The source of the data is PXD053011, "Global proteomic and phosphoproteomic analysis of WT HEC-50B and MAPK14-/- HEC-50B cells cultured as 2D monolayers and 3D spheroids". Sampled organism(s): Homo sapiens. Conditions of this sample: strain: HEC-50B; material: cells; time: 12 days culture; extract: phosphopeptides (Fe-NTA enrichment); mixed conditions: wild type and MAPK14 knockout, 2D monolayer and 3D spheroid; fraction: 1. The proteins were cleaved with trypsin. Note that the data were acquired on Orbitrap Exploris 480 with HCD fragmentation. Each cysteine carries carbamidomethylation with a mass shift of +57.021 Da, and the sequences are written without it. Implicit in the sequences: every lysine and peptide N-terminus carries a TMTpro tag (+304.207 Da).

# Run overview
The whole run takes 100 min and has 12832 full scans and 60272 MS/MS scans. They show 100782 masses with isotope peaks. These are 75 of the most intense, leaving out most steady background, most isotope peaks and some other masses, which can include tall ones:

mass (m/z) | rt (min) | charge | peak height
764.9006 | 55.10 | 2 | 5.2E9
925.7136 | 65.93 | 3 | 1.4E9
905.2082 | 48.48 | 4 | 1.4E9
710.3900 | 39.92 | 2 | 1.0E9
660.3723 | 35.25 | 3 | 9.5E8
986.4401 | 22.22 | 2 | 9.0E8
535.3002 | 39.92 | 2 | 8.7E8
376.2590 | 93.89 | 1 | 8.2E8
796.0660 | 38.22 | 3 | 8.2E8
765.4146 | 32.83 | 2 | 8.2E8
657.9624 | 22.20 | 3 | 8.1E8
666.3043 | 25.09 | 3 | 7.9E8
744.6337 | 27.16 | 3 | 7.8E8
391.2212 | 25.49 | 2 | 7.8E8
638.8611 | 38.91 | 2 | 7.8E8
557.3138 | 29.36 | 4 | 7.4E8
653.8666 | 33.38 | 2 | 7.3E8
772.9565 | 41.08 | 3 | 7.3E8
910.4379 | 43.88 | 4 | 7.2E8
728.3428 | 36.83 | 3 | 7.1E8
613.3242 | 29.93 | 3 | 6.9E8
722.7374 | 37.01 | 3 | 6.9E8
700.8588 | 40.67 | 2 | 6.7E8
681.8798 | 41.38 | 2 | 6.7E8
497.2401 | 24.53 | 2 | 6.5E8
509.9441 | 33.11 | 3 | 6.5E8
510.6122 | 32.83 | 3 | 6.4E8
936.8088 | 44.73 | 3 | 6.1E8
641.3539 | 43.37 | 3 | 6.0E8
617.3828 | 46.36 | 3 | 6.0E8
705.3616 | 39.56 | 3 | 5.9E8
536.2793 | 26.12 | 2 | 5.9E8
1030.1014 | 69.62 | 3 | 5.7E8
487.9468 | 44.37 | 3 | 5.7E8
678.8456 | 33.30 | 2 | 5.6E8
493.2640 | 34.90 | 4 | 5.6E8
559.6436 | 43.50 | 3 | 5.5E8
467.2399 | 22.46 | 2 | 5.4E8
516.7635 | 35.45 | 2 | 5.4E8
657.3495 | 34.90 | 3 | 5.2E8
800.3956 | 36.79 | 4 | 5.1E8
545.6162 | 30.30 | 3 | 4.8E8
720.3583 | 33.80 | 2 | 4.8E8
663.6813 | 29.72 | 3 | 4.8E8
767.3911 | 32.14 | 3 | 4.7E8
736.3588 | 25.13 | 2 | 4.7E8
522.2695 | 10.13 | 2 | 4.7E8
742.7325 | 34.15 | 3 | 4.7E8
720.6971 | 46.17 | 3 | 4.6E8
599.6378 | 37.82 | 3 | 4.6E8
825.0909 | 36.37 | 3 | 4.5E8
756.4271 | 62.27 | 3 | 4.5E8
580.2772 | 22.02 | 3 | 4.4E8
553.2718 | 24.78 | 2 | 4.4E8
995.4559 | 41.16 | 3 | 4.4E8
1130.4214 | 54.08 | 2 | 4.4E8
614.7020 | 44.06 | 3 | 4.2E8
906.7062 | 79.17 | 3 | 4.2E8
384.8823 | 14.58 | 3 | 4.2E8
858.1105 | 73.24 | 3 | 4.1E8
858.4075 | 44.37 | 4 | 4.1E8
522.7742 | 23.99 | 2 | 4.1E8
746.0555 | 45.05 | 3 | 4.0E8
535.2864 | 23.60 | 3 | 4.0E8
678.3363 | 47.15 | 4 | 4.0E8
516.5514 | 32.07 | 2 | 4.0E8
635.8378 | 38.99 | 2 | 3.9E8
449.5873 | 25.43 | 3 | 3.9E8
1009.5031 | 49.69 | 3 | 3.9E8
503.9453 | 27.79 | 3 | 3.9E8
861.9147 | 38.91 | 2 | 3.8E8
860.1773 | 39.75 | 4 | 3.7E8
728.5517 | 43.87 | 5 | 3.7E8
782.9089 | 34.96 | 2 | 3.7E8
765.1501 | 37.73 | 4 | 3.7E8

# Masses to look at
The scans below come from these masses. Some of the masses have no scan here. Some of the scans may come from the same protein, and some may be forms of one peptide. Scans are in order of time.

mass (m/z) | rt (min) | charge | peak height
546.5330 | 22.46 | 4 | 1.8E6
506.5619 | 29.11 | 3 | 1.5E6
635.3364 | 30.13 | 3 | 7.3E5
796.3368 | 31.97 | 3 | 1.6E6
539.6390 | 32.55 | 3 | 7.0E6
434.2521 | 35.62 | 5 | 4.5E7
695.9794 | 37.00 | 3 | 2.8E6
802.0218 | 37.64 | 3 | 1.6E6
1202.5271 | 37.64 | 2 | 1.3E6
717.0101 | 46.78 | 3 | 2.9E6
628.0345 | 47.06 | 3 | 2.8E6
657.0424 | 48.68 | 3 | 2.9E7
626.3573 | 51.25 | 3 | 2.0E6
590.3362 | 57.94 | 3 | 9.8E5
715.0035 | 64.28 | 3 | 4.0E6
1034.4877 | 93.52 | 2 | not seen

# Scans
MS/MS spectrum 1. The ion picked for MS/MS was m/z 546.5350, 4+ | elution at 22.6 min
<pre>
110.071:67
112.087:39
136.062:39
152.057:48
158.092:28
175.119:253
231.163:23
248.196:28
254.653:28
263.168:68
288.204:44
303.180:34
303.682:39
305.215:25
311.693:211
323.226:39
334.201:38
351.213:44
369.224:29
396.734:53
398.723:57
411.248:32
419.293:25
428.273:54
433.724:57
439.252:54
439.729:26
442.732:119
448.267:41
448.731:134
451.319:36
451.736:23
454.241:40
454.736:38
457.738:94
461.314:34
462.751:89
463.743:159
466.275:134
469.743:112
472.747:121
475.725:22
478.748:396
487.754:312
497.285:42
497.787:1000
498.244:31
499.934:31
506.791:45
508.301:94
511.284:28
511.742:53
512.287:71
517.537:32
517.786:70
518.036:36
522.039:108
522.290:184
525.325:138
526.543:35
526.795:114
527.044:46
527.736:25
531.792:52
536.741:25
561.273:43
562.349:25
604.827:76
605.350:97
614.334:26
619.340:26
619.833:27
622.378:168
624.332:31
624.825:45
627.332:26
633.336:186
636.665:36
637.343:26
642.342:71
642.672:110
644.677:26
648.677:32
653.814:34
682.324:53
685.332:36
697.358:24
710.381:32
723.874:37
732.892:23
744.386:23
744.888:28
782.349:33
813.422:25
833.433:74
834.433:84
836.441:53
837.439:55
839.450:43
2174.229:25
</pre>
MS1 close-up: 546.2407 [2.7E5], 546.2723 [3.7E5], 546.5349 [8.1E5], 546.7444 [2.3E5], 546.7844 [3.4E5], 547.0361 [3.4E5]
Likeliest peptide: RHS(+79.97)EQVANGPTPPPRR, probability 99%
Source protein: Protein FAM83G (FAM83G, A6ND36)
Fragment assignments: {"imm. H": 110.071, "imm. R-NH3": 112.087, "y1-NH3": 158.092, "y1": 175.119, "b1^2": 231.163, "y4-NH3^2": 254.653, "y4^2": 263.168, "y5-NH3^2": 303.180, "tag ion": 305.215, "y5^2": 311.693, "b3-H3PO4^2": 334.201, "PPR internal": 351.213, "b4-H3PO4^2": 398.723, "y3-NH3": 411.248, "y3": 428.273, "y8^2": 439.252, "PPPR internal": 448.267, "b1": 461.314, "b5-H3PO4^2": 462.751, "y4-NH3": 508.301, "b5^2": 511.742, "b6-H3PO4^2": 512.287, "precursor-H3PO4^4": 522.039, "precursor-H3PO4^4+i": 522.290, "y4": 525.325, "y10^2": 531.792, "b6^2": 561.273, "b8-H3PO4^2": 604.827, "y5-NH3": 605.350, "y5": 622.378, "b9-H3PO4^2": 633.336, "b8^2": 653.814, "b9^2": 682.324, "y14-H3PO4^2": 744.386, "y14-H3PO4^2+i": 744.888}

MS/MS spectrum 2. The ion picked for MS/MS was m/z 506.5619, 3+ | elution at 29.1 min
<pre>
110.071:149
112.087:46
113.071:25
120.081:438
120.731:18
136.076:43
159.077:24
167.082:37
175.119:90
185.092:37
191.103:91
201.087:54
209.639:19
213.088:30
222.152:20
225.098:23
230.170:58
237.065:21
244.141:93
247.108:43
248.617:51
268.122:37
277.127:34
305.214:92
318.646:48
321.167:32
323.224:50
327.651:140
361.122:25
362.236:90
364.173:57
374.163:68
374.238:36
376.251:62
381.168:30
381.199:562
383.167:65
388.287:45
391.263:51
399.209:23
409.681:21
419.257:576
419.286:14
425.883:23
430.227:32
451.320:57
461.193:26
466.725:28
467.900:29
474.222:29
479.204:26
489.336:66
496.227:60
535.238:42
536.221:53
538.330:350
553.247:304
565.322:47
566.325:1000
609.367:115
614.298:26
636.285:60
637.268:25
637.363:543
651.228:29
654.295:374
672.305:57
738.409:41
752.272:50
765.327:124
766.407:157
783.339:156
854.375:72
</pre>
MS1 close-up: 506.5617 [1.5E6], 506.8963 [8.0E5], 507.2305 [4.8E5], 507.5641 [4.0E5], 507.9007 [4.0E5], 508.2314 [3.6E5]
Likeliest peptide: GGFAETGDHS(+79.97)R, probability 99%
Source protein: G patch domain-containing protein 2 (GPATCH2, Q9NW75)
Fragment assignments: {"imm. H": 110.071, "imm. R-NH3": 112.087, "imm. F": 120.081, "TG internal": 159.077, "y1": 175.119, "y3-H3PO4^2": 191.103, "AE internal": 201.087, "y2-H3PO4": 244.141, "y4-H3PO4^2": 248.617, "y5-H3PO4^2": 277.127, "tag ion": 305.214, "y6-H3PO4^2": 327.651, "b1": 362.236, "y3-H3PO4": 381.199, "a2": 391.263, "b2": 419.257, "y4-H3PO4": 496.227, "a3": 538.330, "y5-H3PO4": 553.247, "b3": 566.325, "a4": 609.367, "b4": 637.363, "y5": 651.228, "y6-H3PO4": 654.295, "a5": 738.409, "y6": 752.272, "b5": 766.407, "y7-H3PO4": 783.339, "y8-H3PO4": 854.375}

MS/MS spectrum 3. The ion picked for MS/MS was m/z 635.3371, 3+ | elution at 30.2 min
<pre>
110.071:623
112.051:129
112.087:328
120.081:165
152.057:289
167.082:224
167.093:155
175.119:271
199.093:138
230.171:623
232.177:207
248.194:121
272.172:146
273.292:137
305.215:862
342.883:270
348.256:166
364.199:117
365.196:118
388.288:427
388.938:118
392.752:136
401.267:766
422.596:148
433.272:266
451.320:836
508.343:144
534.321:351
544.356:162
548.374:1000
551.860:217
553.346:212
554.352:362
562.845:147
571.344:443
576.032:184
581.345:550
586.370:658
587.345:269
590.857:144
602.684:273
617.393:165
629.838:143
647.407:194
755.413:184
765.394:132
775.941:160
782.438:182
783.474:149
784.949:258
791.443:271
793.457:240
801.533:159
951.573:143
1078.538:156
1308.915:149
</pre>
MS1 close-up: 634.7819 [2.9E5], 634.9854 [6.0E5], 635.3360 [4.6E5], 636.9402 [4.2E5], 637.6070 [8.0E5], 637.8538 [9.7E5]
Likeliest peptide: QTPM(+15.99)ASS(+79.97)PRPK, probability 45% or other, probability 55%
Source protein: Heterochromatin protein 1-binding protein 3 (HP1BP3, Q5SSJ5), if the peptide is right
Fragment assignments: {"imm. R-NH3": 112.087, "tag ion": 305.215, "y4-NH3^2": 392.752, "y4^2": 401.267, "b1": 433.272, "y1": 451.320, "b2": 534.321, "y2": 548.374, "precursor-H3PO4^3": 602.684, "y4": 801.533}

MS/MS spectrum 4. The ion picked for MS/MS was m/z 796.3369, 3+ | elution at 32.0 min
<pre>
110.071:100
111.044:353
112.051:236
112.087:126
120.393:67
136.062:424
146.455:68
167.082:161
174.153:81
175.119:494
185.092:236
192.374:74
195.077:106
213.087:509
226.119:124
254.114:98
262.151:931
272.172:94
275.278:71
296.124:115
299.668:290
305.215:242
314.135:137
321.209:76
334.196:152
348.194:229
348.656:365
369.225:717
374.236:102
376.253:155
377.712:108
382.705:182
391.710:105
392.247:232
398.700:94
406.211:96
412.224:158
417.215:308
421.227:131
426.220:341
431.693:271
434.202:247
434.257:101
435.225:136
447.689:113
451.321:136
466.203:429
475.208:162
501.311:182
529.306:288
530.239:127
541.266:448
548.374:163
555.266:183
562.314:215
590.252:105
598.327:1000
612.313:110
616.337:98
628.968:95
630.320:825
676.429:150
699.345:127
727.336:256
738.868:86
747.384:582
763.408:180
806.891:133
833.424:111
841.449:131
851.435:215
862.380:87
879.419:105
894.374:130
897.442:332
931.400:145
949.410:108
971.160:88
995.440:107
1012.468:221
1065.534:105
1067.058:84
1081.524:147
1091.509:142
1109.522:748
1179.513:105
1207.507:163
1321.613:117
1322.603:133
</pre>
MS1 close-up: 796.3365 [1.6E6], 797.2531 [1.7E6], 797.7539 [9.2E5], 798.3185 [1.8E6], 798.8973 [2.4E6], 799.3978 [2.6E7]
Likeliest peptide: SHS(+79.97)PSSPDPDTPS(+79.97)PVGDSR at M+1, probability 98%
Source protein: Stromal interaction molecule 1 (STIM1, Q13586)
Fragment assignments: {"imm. H": 110.071, "imm. R-NH3": 112.087, "PS-H2O internal": 167.082, "y1": 175.119, "PS internal": 185.092, "PD internal": 213.087, "y2": 262.151, "PDT-H2O internal": 296.124, "b3-H3PO4^2": 299.668, "tag ion": 305.215, "PDT internal": 314.135, "b4-H3PO4^2": 348.194, "b3^2": 348.656, "b5-H3PO4^2": 391.710, "b1": 392.247, "y8-H3PO4^2": 398.700, "b5-H2O^2": 431.693, "y4": 434.202, "b6-H3PO4^2": 435.225, "y8^2": 447.689, "b6-H2O^2": 475.208, "a2": 501.311, "b2": 529.306, "b8-H3PO4^2": 541.266, "y11-H3PO4^2": 555.266, "b8^2": 590.252, "b3-H3PO4": 598.327, "y6-H2O": 612.313, "y6": 630.320, "y7-H3PO4": 699.345, "b5-H2O": 862.380, "y8": 894.374, "y9-H3PO4": 897.442, "b6-H2O": 949.410, "y10-H3PO4": 1012.468, "b8-H3PO4": 1081.524, "y11-H3PO4": 1109.522, "b8": 1179.513, "y11": 1207.507, "y13-H3PO4": 1321.613}

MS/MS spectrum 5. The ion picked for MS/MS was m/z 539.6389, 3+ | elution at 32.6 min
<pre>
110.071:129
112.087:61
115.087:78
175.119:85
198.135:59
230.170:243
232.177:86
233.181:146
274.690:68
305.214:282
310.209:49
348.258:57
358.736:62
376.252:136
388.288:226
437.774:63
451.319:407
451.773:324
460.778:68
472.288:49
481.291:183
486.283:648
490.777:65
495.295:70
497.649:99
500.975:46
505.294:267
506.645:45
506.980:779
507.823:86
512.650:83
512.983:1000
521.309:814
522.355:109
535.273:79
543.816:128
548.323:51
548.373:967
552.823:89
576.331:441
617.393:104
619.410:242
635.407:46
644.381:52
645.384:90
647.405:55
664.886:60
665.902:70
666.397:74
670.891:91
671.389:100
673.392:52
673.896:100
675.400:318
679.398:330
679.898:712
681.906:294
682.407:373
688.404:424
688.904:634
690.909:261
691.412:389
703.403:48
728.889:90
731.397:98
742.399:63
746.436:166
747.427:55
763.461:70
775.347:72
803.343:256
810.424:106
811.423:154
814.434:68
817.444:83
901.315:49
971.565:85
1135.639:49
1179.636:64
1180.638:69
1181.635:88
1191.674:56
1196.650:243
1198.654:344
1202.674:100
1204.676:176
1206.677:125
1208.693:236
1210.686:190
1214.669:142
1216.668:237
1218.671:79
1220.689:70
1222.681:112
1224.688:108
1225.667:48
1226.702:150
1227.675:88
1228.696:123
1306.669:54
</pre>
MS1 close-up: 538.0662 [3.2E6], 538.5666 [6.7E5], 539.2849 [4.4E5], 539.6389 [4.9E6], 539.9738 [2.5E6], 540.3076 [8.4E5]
Likeliest peptide: AEAVARS(+79.97)PK, probability 99%
Source protein: Protein O-mannosyl-transferase 2 (POMT2, Q9UKY4)
Fragment assignments: {"imm. R-NH3": 112.087, "y2^2": 274.690, "tag ion": 305.214, "a1": 348.258, "b1": 376.252, "y1": 451.319, "b6^2": 451.773, "b7-H3PO4^2": 486.283, "b2": 505.294, "precursor-H3PO4^3": 506.980, "y7-H3PO4^2": 507.823, "b7^2": 535.273, "y2": 548.373, "b3": 576.331, "y3-H3PO4": 617.393, "a4": 647.405, "b4": 675.400, "b5": 746.436, "b7-H3PO4": 971.565}

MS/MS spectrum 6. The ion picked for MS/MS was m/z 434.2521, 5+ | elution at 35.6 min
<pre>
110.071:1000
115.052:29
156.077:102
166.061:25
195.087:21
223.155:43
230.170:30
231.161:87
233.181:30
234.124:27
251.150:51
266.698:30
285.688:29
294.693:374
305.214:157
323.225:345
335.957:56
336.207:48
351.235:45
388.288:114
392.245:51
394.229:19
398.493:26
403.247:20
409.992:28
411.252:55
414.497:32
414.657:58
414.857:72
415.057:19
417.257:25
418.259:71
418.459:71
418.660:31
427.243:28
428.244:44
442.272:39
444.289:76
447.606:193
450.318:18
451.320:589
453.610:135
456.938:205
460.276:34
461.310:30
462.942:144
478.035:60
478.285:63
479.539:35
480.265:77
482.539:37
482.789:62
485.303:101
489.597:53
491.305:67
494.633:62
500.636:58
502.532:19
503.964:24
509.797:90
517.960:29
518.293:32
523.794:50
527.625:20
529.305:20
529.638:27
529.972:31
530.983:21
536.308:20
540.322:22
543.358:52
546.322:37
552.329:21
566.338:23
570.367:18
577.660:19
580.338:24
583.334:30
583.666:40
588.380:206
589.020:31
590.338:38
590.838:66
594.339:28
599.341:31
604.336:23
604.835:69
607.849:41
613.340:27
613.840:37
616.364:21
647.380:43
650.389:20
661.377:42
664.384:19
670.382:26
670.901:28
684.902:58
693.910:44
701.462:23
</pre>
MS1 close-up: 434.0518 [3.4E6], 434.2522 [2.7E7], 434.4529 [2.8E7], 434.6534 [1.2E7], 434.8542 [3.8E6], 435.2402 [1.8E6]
Likeliest peptide: no reliable match

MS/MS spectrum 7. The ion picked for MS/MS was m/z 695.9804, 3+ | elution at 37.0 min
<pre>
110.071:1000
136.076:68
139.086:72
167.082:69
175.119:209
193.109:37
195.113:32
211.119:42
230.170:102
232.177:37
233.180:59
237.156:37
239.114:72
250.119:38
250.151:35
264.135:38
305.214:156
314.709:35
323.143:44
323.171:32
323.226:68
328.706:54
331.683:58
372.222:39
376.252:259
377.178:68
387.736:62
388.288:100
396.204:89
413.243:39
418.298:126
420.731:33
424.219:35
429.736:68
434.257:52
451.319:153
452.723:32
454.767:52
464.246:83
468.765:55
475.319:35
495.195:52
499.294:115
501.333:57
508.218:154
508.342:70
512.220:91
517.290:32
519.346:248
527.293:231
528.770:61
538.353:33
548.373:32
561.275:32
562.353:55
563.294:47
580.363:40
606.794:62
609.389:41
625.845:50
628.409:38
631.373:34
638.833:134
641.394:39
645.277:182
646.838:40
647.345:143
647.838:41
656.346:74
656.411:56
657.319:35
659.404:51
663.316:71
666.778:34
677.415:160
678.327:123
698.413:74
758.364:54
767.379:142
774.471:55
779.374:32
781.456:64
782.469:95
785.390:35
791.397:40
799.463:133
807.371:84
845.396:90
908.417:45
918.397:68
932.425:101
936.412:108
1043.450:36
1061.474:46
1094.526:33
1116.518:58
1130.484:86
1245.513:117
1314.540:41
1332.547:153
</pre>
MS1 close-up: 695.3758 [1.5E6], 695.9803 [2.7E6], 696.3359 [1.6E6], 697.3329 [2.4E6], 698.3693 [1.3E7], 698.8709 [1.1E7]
Likeliest peptide: LTHSDS(+79.97)ESSLHMSDR, probability 99%
Source protein: Stromal interaction molecule 1 (STIM1, Q13586)
Fragment assignments: {"imm. H": 110.071, "y1": 175.119, "tag ion": 305.214, "y5^2": 323.143, "b3^2": 328.706, "b4^2": 372.222, "y3": 377.178, "b1": 418.298, "b5-H2O^2": 420.731, "b5^2": 429.736, "b6-H3PO4^2": 464.246, "b2-H2O": 501.333, "y4": 508.218, "b2": 519.346, "b7-H3PO4^2": 528.770, "a3": 628.409, "y5": 645.277, "b3": 656.411, "precursor-H3PO4^3": 663.316, "y12-H3PO4^2": 666.778, "y6": 758.364, "y7": 845.396, "y8": 932.425, "y9-H2O": 1043.450, "y9": 1061.474, "y10-H3PO4": 1130.484, "y11-H3PO4": 1245.513, "y12-H3PO4": 1332.547}

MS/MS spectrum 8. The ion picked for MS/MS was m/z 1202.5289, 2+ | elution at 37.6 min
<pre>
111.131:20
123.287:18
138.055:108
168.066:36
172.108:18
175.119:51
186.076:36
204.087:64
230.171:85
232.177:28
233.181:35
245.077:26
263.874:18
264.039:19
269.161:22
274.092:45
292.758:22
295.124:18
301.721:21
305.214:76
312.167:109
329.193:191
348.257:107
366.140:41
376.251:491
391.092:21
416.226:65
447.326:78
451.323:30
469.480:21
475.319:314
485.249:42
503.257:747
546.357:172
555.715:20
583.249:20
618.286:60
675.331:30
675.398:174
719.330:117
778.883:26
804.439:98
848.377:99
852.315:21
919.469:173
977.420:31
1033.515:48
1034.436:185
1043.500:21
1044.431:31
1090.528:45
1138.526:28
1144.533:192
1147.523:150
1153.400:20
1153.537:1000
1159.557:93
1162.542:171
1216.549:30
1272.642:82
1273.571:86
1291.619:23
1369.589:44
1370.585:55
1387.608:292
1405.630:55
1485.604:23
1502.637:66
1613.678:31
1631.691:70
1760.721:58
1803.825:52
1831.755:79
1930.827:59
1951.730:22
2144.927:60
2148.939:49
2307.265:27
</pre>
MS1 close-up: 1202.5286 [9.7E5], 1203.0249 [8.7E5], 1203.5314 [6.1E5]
Likeliest peptide: AVAEEDNGS(+79.97)IGEETDSSPGR, probability 99%
Source protein: Stromal interaction molecule 1 (STIM1, Q13586)
Fragment assignments: {"y1": 175.119, "ED internal": 245.077, "tag ion": 305.214, "y3-NH3": 312.167, "y3": 329.193, "a1": 348.257, "b1": 376.251, "y4": 416.226, "a2": 447.326, "b2": 475.319, "y5-H2O": 485.249, "y5": 503.257, "b3": 546.357, "y6": 618.286, "b4": 675.398, "y7": 719.330, "b5": 804.439, "y8": 848.377, "b6": 919.469, "y9": 977.420, "b7": 1033.515, "y10": 1034.436, "b8": 1090.528, "y11": 1147.523, "precursor-H3PO4^2": 1153.537, "b9-H3PO4": 1159.557, "y12-H3PO4": 1216.549, "b10-H3PO4": 1272.642, "y13-H3PO4": 1273.571, "y14-H3PO4": 1387.608, "y14": 1485.604, "y15-H3PO4": 1502.637, "y16-H3PO4": 1631.691, "y17-H3PO4": 1760.721, "b15-H3PO4": 1803.825, "y18-H3PO4": 1831.755, "y19-H3PO4": 1930.827}

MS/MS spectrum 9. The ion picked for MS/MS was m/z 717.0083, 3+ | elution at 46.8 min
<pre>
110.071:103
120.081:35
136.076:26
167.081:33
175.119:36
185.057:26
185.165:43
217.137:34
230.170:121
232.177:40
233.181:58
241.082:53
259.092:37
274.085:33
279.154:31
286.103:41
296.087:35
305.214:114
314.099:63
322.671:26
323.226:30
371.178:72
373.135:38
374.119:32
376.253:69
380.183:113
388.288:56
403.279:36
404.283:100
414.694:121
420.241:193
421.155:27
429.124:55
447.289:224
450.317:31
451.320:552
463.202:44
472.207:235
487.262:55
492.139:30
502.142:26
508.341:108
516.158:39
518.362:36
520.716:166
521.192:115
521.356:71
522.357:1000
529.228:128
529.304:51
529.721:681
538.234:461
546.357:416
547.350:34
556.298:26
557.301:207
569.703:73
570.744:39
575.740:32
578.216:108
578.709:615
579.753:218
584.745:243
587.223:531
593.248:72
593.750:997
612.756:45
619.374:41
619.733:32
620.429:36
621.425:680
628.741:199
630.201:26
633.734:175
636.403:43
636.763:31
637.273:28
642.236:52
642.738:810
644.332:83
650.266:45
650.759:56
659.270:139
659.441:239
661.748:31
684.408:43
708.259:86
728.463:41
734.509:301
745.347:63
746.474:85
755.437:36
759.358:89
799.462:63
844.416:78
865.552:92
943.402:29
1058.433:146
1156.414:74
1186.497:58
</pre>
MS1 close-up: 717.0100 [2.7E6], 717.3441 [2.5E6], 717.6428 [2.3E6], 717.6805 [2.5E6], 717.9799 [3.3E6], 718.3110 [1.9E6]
Likeliest peptide: DHSDS(+79.97)DDQMLVAK, probability 99%
Source protein: G patch domain-containing protein 2 (GPATCH2, Q9NW75)
Fragment assignments: {"imm. H": 110.071, "b2^2": 279.154, "tag ion": 305.214, "b3^2": 322.671, "b4-H2O^2": 371.178, "b4^2": 380.183, "b5-H3PO4^2": 414.694, "b1": 420.241, "y1": 451.320, "b6-H3PO4^2": 472.207, "b6^2": 521.192, "y2": 522.357, "a2": 529.304, "b7-H3PO4^2": 529.721, "b2": 557.301, "b7-H2O^2": 569.703, "b7^2": 578.709, "b8-H3PO4^2": 593.750, "y3": 621.425, "b8-H2O^2": 633.734, "b8^2": 642.738, "b3": 644.332, "b9-H3PO4^2": 659.270, "b9^2": 708.259, "y4": 734.509, "b4": 759.358, "y5": 865.552, "b6-H3PO4": 943.402, "b7-H3PO4": 1058.433, "b7": 1156.414, "b8-H3PO4": 1186.497}

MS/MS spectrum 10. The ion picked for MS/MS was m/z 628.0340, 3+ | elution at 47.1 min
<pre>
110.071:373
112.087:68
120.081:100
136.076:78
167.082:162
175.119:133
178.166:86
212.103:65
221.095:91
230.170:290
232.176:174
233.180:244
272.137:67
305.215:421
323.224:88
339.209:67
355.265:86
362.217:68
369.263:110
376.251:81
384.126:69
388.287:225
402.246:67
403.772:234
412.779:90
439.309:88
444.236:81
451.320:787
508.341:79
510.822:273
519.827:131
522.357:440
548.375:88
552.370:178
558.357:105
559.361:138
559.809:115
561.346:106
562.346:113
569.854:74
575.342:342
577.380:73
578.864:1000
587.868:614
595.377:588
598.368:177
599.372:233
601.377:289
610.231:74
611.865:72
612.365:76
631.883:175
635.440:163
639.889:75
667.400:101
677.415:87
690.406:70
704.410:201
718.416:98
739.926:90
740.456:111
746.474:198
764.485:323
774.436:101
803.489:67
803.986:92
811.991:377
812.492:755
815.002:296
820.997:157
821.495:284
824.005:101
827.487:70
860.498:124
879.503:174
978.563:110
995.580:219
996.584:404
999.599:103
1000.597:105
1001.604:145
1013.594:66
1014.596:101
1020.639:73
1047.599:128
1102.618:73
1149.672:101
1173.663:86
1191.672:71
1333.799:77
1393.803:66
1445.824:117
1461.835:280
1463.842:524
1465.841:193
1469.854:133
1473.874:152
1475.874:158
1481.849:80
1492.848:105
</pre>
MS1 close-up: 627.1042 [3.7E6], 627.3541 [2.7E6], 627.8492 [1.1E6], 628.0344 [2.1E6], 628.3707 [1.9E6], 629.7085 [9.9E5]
Likeliest peptide: KS(+79.97)VDEIAK, probability 99%
Source protein: Protein FAM83G (FAM83G, A6ND36)
Fragment assignments: {"tag ion": 305.215, "b1^2": 369.263, "b2-H3PO4^2": 403.772, "y1": 451.320, "b4-H3PO4^2": 510.822, "y2": 522.357, "b4^2": 559.809, "b5-H3PO4^2": 575.342, "precursor-H3PO4^3": 595.377, "b6-H3PO4^2": 631.883, "y3": 635.440, "b7-H3PO4^2": 667.400, "y4-H2O": 746.474, "y4": 764.485, "y5": 879.503, "b4-H3PO4": 1020.639, "y7-H3PO4": 1047.599, "b5-H3PO4": 1149.672, "b7-H3PO4": 1333.799}

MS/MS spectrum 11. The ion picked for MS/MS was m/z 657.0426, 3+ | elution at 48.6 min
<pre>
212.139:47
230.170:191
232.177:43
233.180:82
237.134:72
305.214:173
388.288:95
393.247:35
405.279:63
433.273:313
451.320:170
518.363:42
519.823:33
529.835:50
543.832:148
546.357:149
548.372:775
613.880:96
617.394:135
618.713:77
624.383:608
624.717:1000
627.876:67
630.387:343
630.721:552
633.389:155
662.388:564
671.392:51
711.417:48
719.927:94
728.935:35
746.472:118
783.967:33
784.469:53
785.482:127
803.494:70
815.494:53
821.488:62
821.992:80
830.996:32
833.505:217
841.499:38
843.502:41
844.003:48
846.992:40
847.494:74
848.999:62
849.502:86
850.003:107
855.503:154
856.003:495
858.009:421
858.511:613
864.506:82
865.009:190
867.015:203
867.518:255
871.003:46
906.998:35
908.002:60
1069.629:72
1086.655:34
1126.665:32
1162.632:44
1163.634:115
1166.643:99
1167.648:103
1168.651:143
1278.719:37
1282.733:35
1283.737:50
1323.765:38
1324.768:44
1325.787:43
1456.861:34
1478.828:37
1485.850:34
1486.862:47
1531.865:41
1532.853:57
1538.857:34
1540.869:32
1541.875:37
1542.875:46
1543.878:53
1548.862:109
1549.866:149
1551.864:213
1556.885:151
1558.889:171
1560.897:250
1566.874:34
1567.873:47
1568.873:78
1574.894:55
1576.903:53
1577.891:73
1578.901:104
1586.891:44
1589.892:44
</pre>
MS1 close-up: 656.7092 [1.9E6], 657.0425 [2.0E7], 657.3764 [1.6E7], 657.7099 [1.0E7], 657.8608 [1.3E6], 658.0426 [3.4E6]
Likeliest peptide: QLSLSPRPAS(+79.97)PK, probability 99%
Source protein: Protein Wiz (WIZ, O95785)
Fragment assignments: {"tag ion": 305.214, "y5-H3PO4^2": 393.247, "a1": 405.279, "b1": 433.273, "y1": 451.320, "a2": 518.363, "y7-H3PO4^2": 519.823, "b7^2": 543.832, "b2": 546.357, "y2": 548.372, "y3-H3PO4": 617.394, "precursor-H3PO4^3": 624.383, "precursor-H3PO4^3+i": 624.717, "b9^2": 627.876, "b3": 633.389, "b10-H3PO4^2": 662.388, "b4": 746.472, "y5-H3PO4": 785.482, "b5-H2O": 815.494, "b5": 833.505, "b7-NH3": 1069.629, "b7": 1086.655, "b10-H3PO4": 1323.765, "b10-H3PO4+i": 1324.768, "y10-H3PO4": 1325.787}

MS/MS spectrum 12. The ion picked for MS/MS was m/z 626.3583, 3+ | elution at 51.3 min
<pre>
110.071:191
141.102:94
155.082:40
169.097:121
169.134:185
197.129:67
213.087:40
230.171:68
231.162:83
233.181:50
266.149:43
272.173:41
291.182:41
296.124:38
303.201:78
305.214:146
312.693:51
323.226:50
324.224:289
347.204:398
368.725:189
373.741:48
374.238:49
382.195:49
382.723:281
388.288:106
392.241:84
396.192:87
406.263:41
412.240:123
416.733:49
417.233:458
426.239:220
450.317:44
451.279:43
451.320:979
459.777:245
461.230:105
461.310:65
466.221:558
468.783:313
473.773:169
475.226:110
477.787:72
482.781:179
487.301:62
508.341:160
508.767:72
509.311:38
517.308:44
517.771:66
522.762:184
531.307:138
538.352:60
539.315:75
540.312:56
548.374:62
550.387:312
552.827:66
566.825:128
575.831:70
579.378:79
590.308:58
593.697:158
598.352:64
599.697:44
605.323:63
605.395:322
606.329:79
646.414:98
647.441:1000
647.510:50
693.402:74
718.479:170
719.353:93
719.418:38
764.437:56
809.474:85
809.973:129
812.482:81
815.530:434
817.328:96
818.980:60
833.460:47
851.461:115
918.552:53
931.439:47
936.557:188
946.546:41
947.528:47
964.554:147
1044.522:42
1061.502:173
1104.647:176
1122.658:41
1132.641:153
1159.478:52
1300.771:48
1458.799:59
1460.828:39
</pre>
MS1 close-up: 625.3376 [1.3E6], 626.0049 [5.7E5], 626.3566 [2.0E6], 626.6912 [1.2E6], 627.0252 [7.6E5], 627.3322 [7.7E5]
Likeliest peptide: RYS(+79.97)ASLPAPVK, probability 99%
Source protein: Tetratricopeptide repeat protein 39B (TTC39B, Q5VTQ0)
Fragment assignments: {"PA-CO internal": 141.102, "PA internal": 169.097, "PV-CO internal": 169.134, "PV internal": 197.129, "b1^2": 231.162, "PAP internal": 266.149, "tag ion": 305.214, "b2^2": 312.693, "y3^2": 324.224, "b3-H3PO4^2": 347.204, "b4-H3PO4^2": 382.723, "b3^2": 396.192, "b5-H3PO4^2": 426.239, "y1": 451.320, "b5-H2O^2": 466.221, "b5^2": 475.226, "b6-H3PO4^2": 482.781, "b6-H2O^2": 522.762, "b7-H3PO4^2": 531.307, "y2": 550.387, "b8-H3PO4^2": 566.825, "precursor-H3PO4^3": 593.697, "y3": 647.441, "b3-H3PO4": 693.402, "y4": 718.479, "b4-H3PO4": 764.437, "y5": 815.530, "b5-H3PO4": 851.461, "b5-H2O": 931.439, "b6-H3PO4": 964.554, "b6-H2O": 1044.522, "b8-H3PO4": 1132.641}

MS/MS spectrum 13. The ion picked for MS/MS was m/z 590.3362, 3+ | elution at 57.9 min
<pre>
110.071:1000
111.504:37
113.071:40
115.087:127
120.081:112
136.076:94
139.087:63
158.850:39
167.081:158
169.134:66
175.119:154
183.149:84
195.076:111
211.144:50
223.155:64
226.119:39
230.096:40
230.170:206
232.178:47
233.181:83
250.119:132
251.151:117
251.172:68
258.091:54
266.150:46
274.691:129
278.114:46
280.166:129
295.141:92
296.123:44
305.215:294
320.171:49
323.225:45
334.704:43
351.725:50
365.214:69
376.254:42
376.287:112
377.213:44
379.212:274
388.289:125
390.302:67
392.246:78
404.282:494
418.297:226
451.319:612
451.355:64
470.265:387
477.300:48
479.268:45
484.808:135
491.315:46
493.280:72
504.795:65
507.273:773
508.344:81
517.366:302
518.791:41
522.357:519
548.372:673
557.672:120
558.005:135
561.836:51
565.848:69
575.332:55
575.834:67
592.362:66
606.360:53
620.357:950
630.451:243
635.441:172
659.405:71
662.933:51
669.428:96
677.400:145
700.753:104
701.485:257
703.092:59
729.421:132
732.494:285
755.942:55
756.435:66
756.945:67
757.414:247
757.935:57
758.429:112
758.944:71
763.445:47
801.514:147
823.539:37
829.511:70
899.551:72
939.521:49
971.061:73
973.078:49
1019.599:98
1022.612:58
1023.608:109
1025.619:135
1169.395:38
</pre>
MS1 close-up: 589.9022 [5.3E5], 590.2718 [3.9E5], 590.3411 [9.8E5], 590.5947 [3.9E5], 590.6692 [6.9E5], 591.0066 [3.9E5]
Likeliest peptide: SDLHIS(+79.97)PLAK, probability 99%
Source protein: Protein Wiz (WIZ, O95785)
Fragment assignments: {"imm. H": 110.071, "PL-CO internal": 183.149, "PL internal": 211.144, "LH-CO internal": 223.155, "LH internal": 251.151, "tag ion": 305.215, "b4^2": 379.212, "b1": 392.246, "y1": 451.319, "b6-H3PO4^2": 470.265, "b2": 507.273, "b7-H3PO4^2": 518.791, "y2": 522.357, "precursor-H3PO4^3": 557.672, "precursor-H3PO4^3+i": 558.005, "a3": 592.362, "b3": 620.357, "y3": 635.441, "a4": 729.421, "y4": 732.494, "b4": 757.414, "y5-H3PO4": 801.514, "b6-H3PO4": 939.521}

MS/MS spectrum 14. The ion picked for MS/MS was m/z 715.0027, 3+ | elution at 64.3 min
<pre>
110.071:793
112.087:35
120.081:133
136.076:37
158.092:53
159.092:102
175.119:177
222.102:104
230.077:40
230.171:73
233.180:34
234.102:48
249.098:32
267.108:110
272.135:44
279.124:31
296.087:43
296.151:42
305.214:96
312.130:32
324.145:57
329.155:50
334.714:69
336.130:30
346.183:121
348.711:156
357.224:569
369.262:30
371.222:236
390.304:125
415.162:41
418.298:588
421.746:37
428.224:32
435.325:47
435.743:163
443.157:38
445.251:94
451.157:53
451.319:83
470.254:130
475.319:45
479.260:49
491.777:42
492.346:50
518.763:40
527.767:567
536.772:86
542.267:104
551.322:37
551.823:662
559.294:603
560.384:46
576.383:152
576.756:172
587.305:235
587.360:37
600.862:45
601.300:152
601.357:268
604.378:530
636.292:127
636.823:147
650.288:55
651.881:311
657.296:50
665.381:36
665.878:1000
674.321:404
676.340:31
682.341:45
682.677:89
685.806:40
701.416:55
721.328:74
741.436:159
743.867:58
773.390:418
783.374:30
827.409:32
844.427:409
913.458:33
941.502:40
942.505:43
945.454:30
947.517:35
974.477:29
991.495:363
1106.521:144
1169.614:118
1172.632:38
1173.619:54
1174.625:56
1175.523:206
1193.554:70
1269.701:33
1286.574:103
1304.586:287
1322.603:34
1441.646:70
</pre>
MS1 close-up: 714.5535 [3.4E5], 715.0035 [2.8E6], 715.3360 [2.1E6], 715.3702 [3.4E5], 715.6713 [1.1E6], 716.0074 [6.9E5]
Likeliest peptide: LWHES(+79.97)DFAVDNVGNR, probability 99%
Source protein: G patch domain-containing protein 2 (GPATCH2, Q9NW75)
Fragment assignments: {"imm. H": 110.071, "imm. R-NH3": 112.087, "imm. F": 120.081, "y1-NH3": 158.092, "imm. W": 159.092, "y1": 175.119, "DN internal": 230.077, "HE-H2O internal": 249.098, "HE internal": 267.108, "y2-NH3": 272.135, "WH-CO internal": 296.151, "tag ion": 305.214, "WH internal": 324.145, "y3-NH3": 329.155, "y3": 346.183, "b3^2": 371.222, "a1": 390.304, "b1": 418.298, "y4-NH3": 428.224, "b4^2": 435.743, "y4": 445.251, "b5-H3PO4^2": 470.254, "b6-H3PO4^2": 527.767, "y5-NH3": 542.267, "y5": 559.294, "a2": 576.383, "b6^2": 576.756, "b7-H3PO4^2": 601.300, "b2": 604.378, "b8-H3PO4^2": 636.823, "b7^2": 650.288, "y6-NH3": 657.296, "y6": 674.321, "precursor-H3PO4^3": 682.341, "precursor-H3PO4^3+i": 682.677, "b8^2": 685.806, "y13-H3PO4^2": 721.328, "b3": 741.436, "b10-H3PO4^2": 743.867, "y7": 773.390, "y8": 844.427, "y9-NH3": 974.477, "y9": 991.495, "y10": 1106.521, "y12-H3PO4": 1304.586, "y13-H3PO4": 1441.646}

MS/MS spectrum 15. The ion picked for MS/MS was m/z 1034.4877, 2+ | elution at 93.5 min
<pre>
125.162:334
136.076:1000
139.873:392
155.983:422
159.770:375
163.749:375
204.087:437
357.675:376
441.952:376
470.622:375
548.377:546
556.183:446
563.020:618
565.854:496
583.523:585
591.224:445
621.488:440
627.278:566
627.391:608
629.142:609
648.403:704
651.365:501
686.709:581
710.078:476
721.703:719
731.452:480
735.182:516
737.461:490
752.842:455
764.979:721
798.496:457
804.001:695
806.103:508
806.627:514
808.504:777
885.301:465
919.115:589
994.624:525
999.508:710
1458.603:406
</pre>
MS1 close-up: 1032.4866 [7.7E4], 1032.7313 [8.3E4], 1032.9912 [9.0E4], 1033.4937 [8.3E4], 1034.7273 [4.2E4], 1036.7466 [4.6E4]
Likeliest peptide: no confident match

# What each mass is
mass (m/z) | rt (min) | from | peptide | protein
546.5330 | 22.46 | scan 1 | RHS(+79.97)EQVANGPTPPPRR | FAM83G
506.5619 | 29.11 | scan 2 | GGFAETGDHS(+79.97)R | GPATCH2
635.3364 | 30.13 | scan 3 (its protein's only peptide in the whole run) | QTPM(+15.99)ASS(+79.97)PRPK (only a guess) | HP1BP3, if the peptide is right (rests on one peptide)
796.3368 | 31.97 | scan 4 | SHS(+79.97)PSSPDPDTPS(+79.97)PVGDSR at M+1 | STIM1
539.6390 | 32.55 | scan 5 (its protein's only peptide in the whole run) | AEAVARS(+79.97)PK | POMT2 (rests on one peptide)
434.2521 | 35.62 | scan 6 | not assigned | -
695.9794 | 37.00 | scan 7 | LTHSDS(+79.97)ESSLHMSDR | STIM1
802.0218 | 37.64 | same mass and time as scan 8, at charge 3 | AVAEEDNGS(+79.97)IGEETDSSPGR | STIM1
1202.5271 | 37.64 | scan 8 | AVAEEDNGS(+79.97)IGEETDSSPGR | STIM1
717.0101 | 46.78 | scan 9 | DHSDS(+79.97)DDQMLVAK | GPATCH2
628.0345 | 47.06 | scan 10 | KS(+79.97)VDEIAK | FAM83G
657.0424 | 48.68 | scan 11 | QLSLSPRPAS(+79.97)PK | WIZ
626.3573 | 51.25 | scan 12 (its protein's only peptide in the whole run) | RYS(+79.97)ASLPAPVK | TTC39B (rests on one peptide)
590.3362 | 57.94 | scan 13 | SDLHIS(+79.97)PLAK | WIZ
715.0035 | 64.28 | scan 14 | LWHES(+79.97)DFAVDNVGNR | GPATCH2
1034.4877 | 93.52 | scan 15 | not assigned | -

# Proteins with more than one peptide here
- Scans 1 and 10: 2 peptides of Protein FAM83G (FAM83G, A6ND36). These scans cover residues 355-362 and 632-647 of its 823 residues.
- Scans 2, 9 and 14: 3 peptides of G patch domain-containing protein 2 (GPATCH2, Q9NW75). These scans cover residues 45-55, 113-125 and 142-156 of its 528 residues.
- Scans 4, 7 and 8: 3 peptides of Stromal interaction molecule 1 (STIM1, Q13586). These scans cover residues 516-530, 616-634 and 652-671 of its 685 residues.
- Scans 11 and 13: 2 peptides of Protein Wiz (WIZ, O95785). These scans cover residues 1008-1019 and 1129-1138 of its 1651 residues.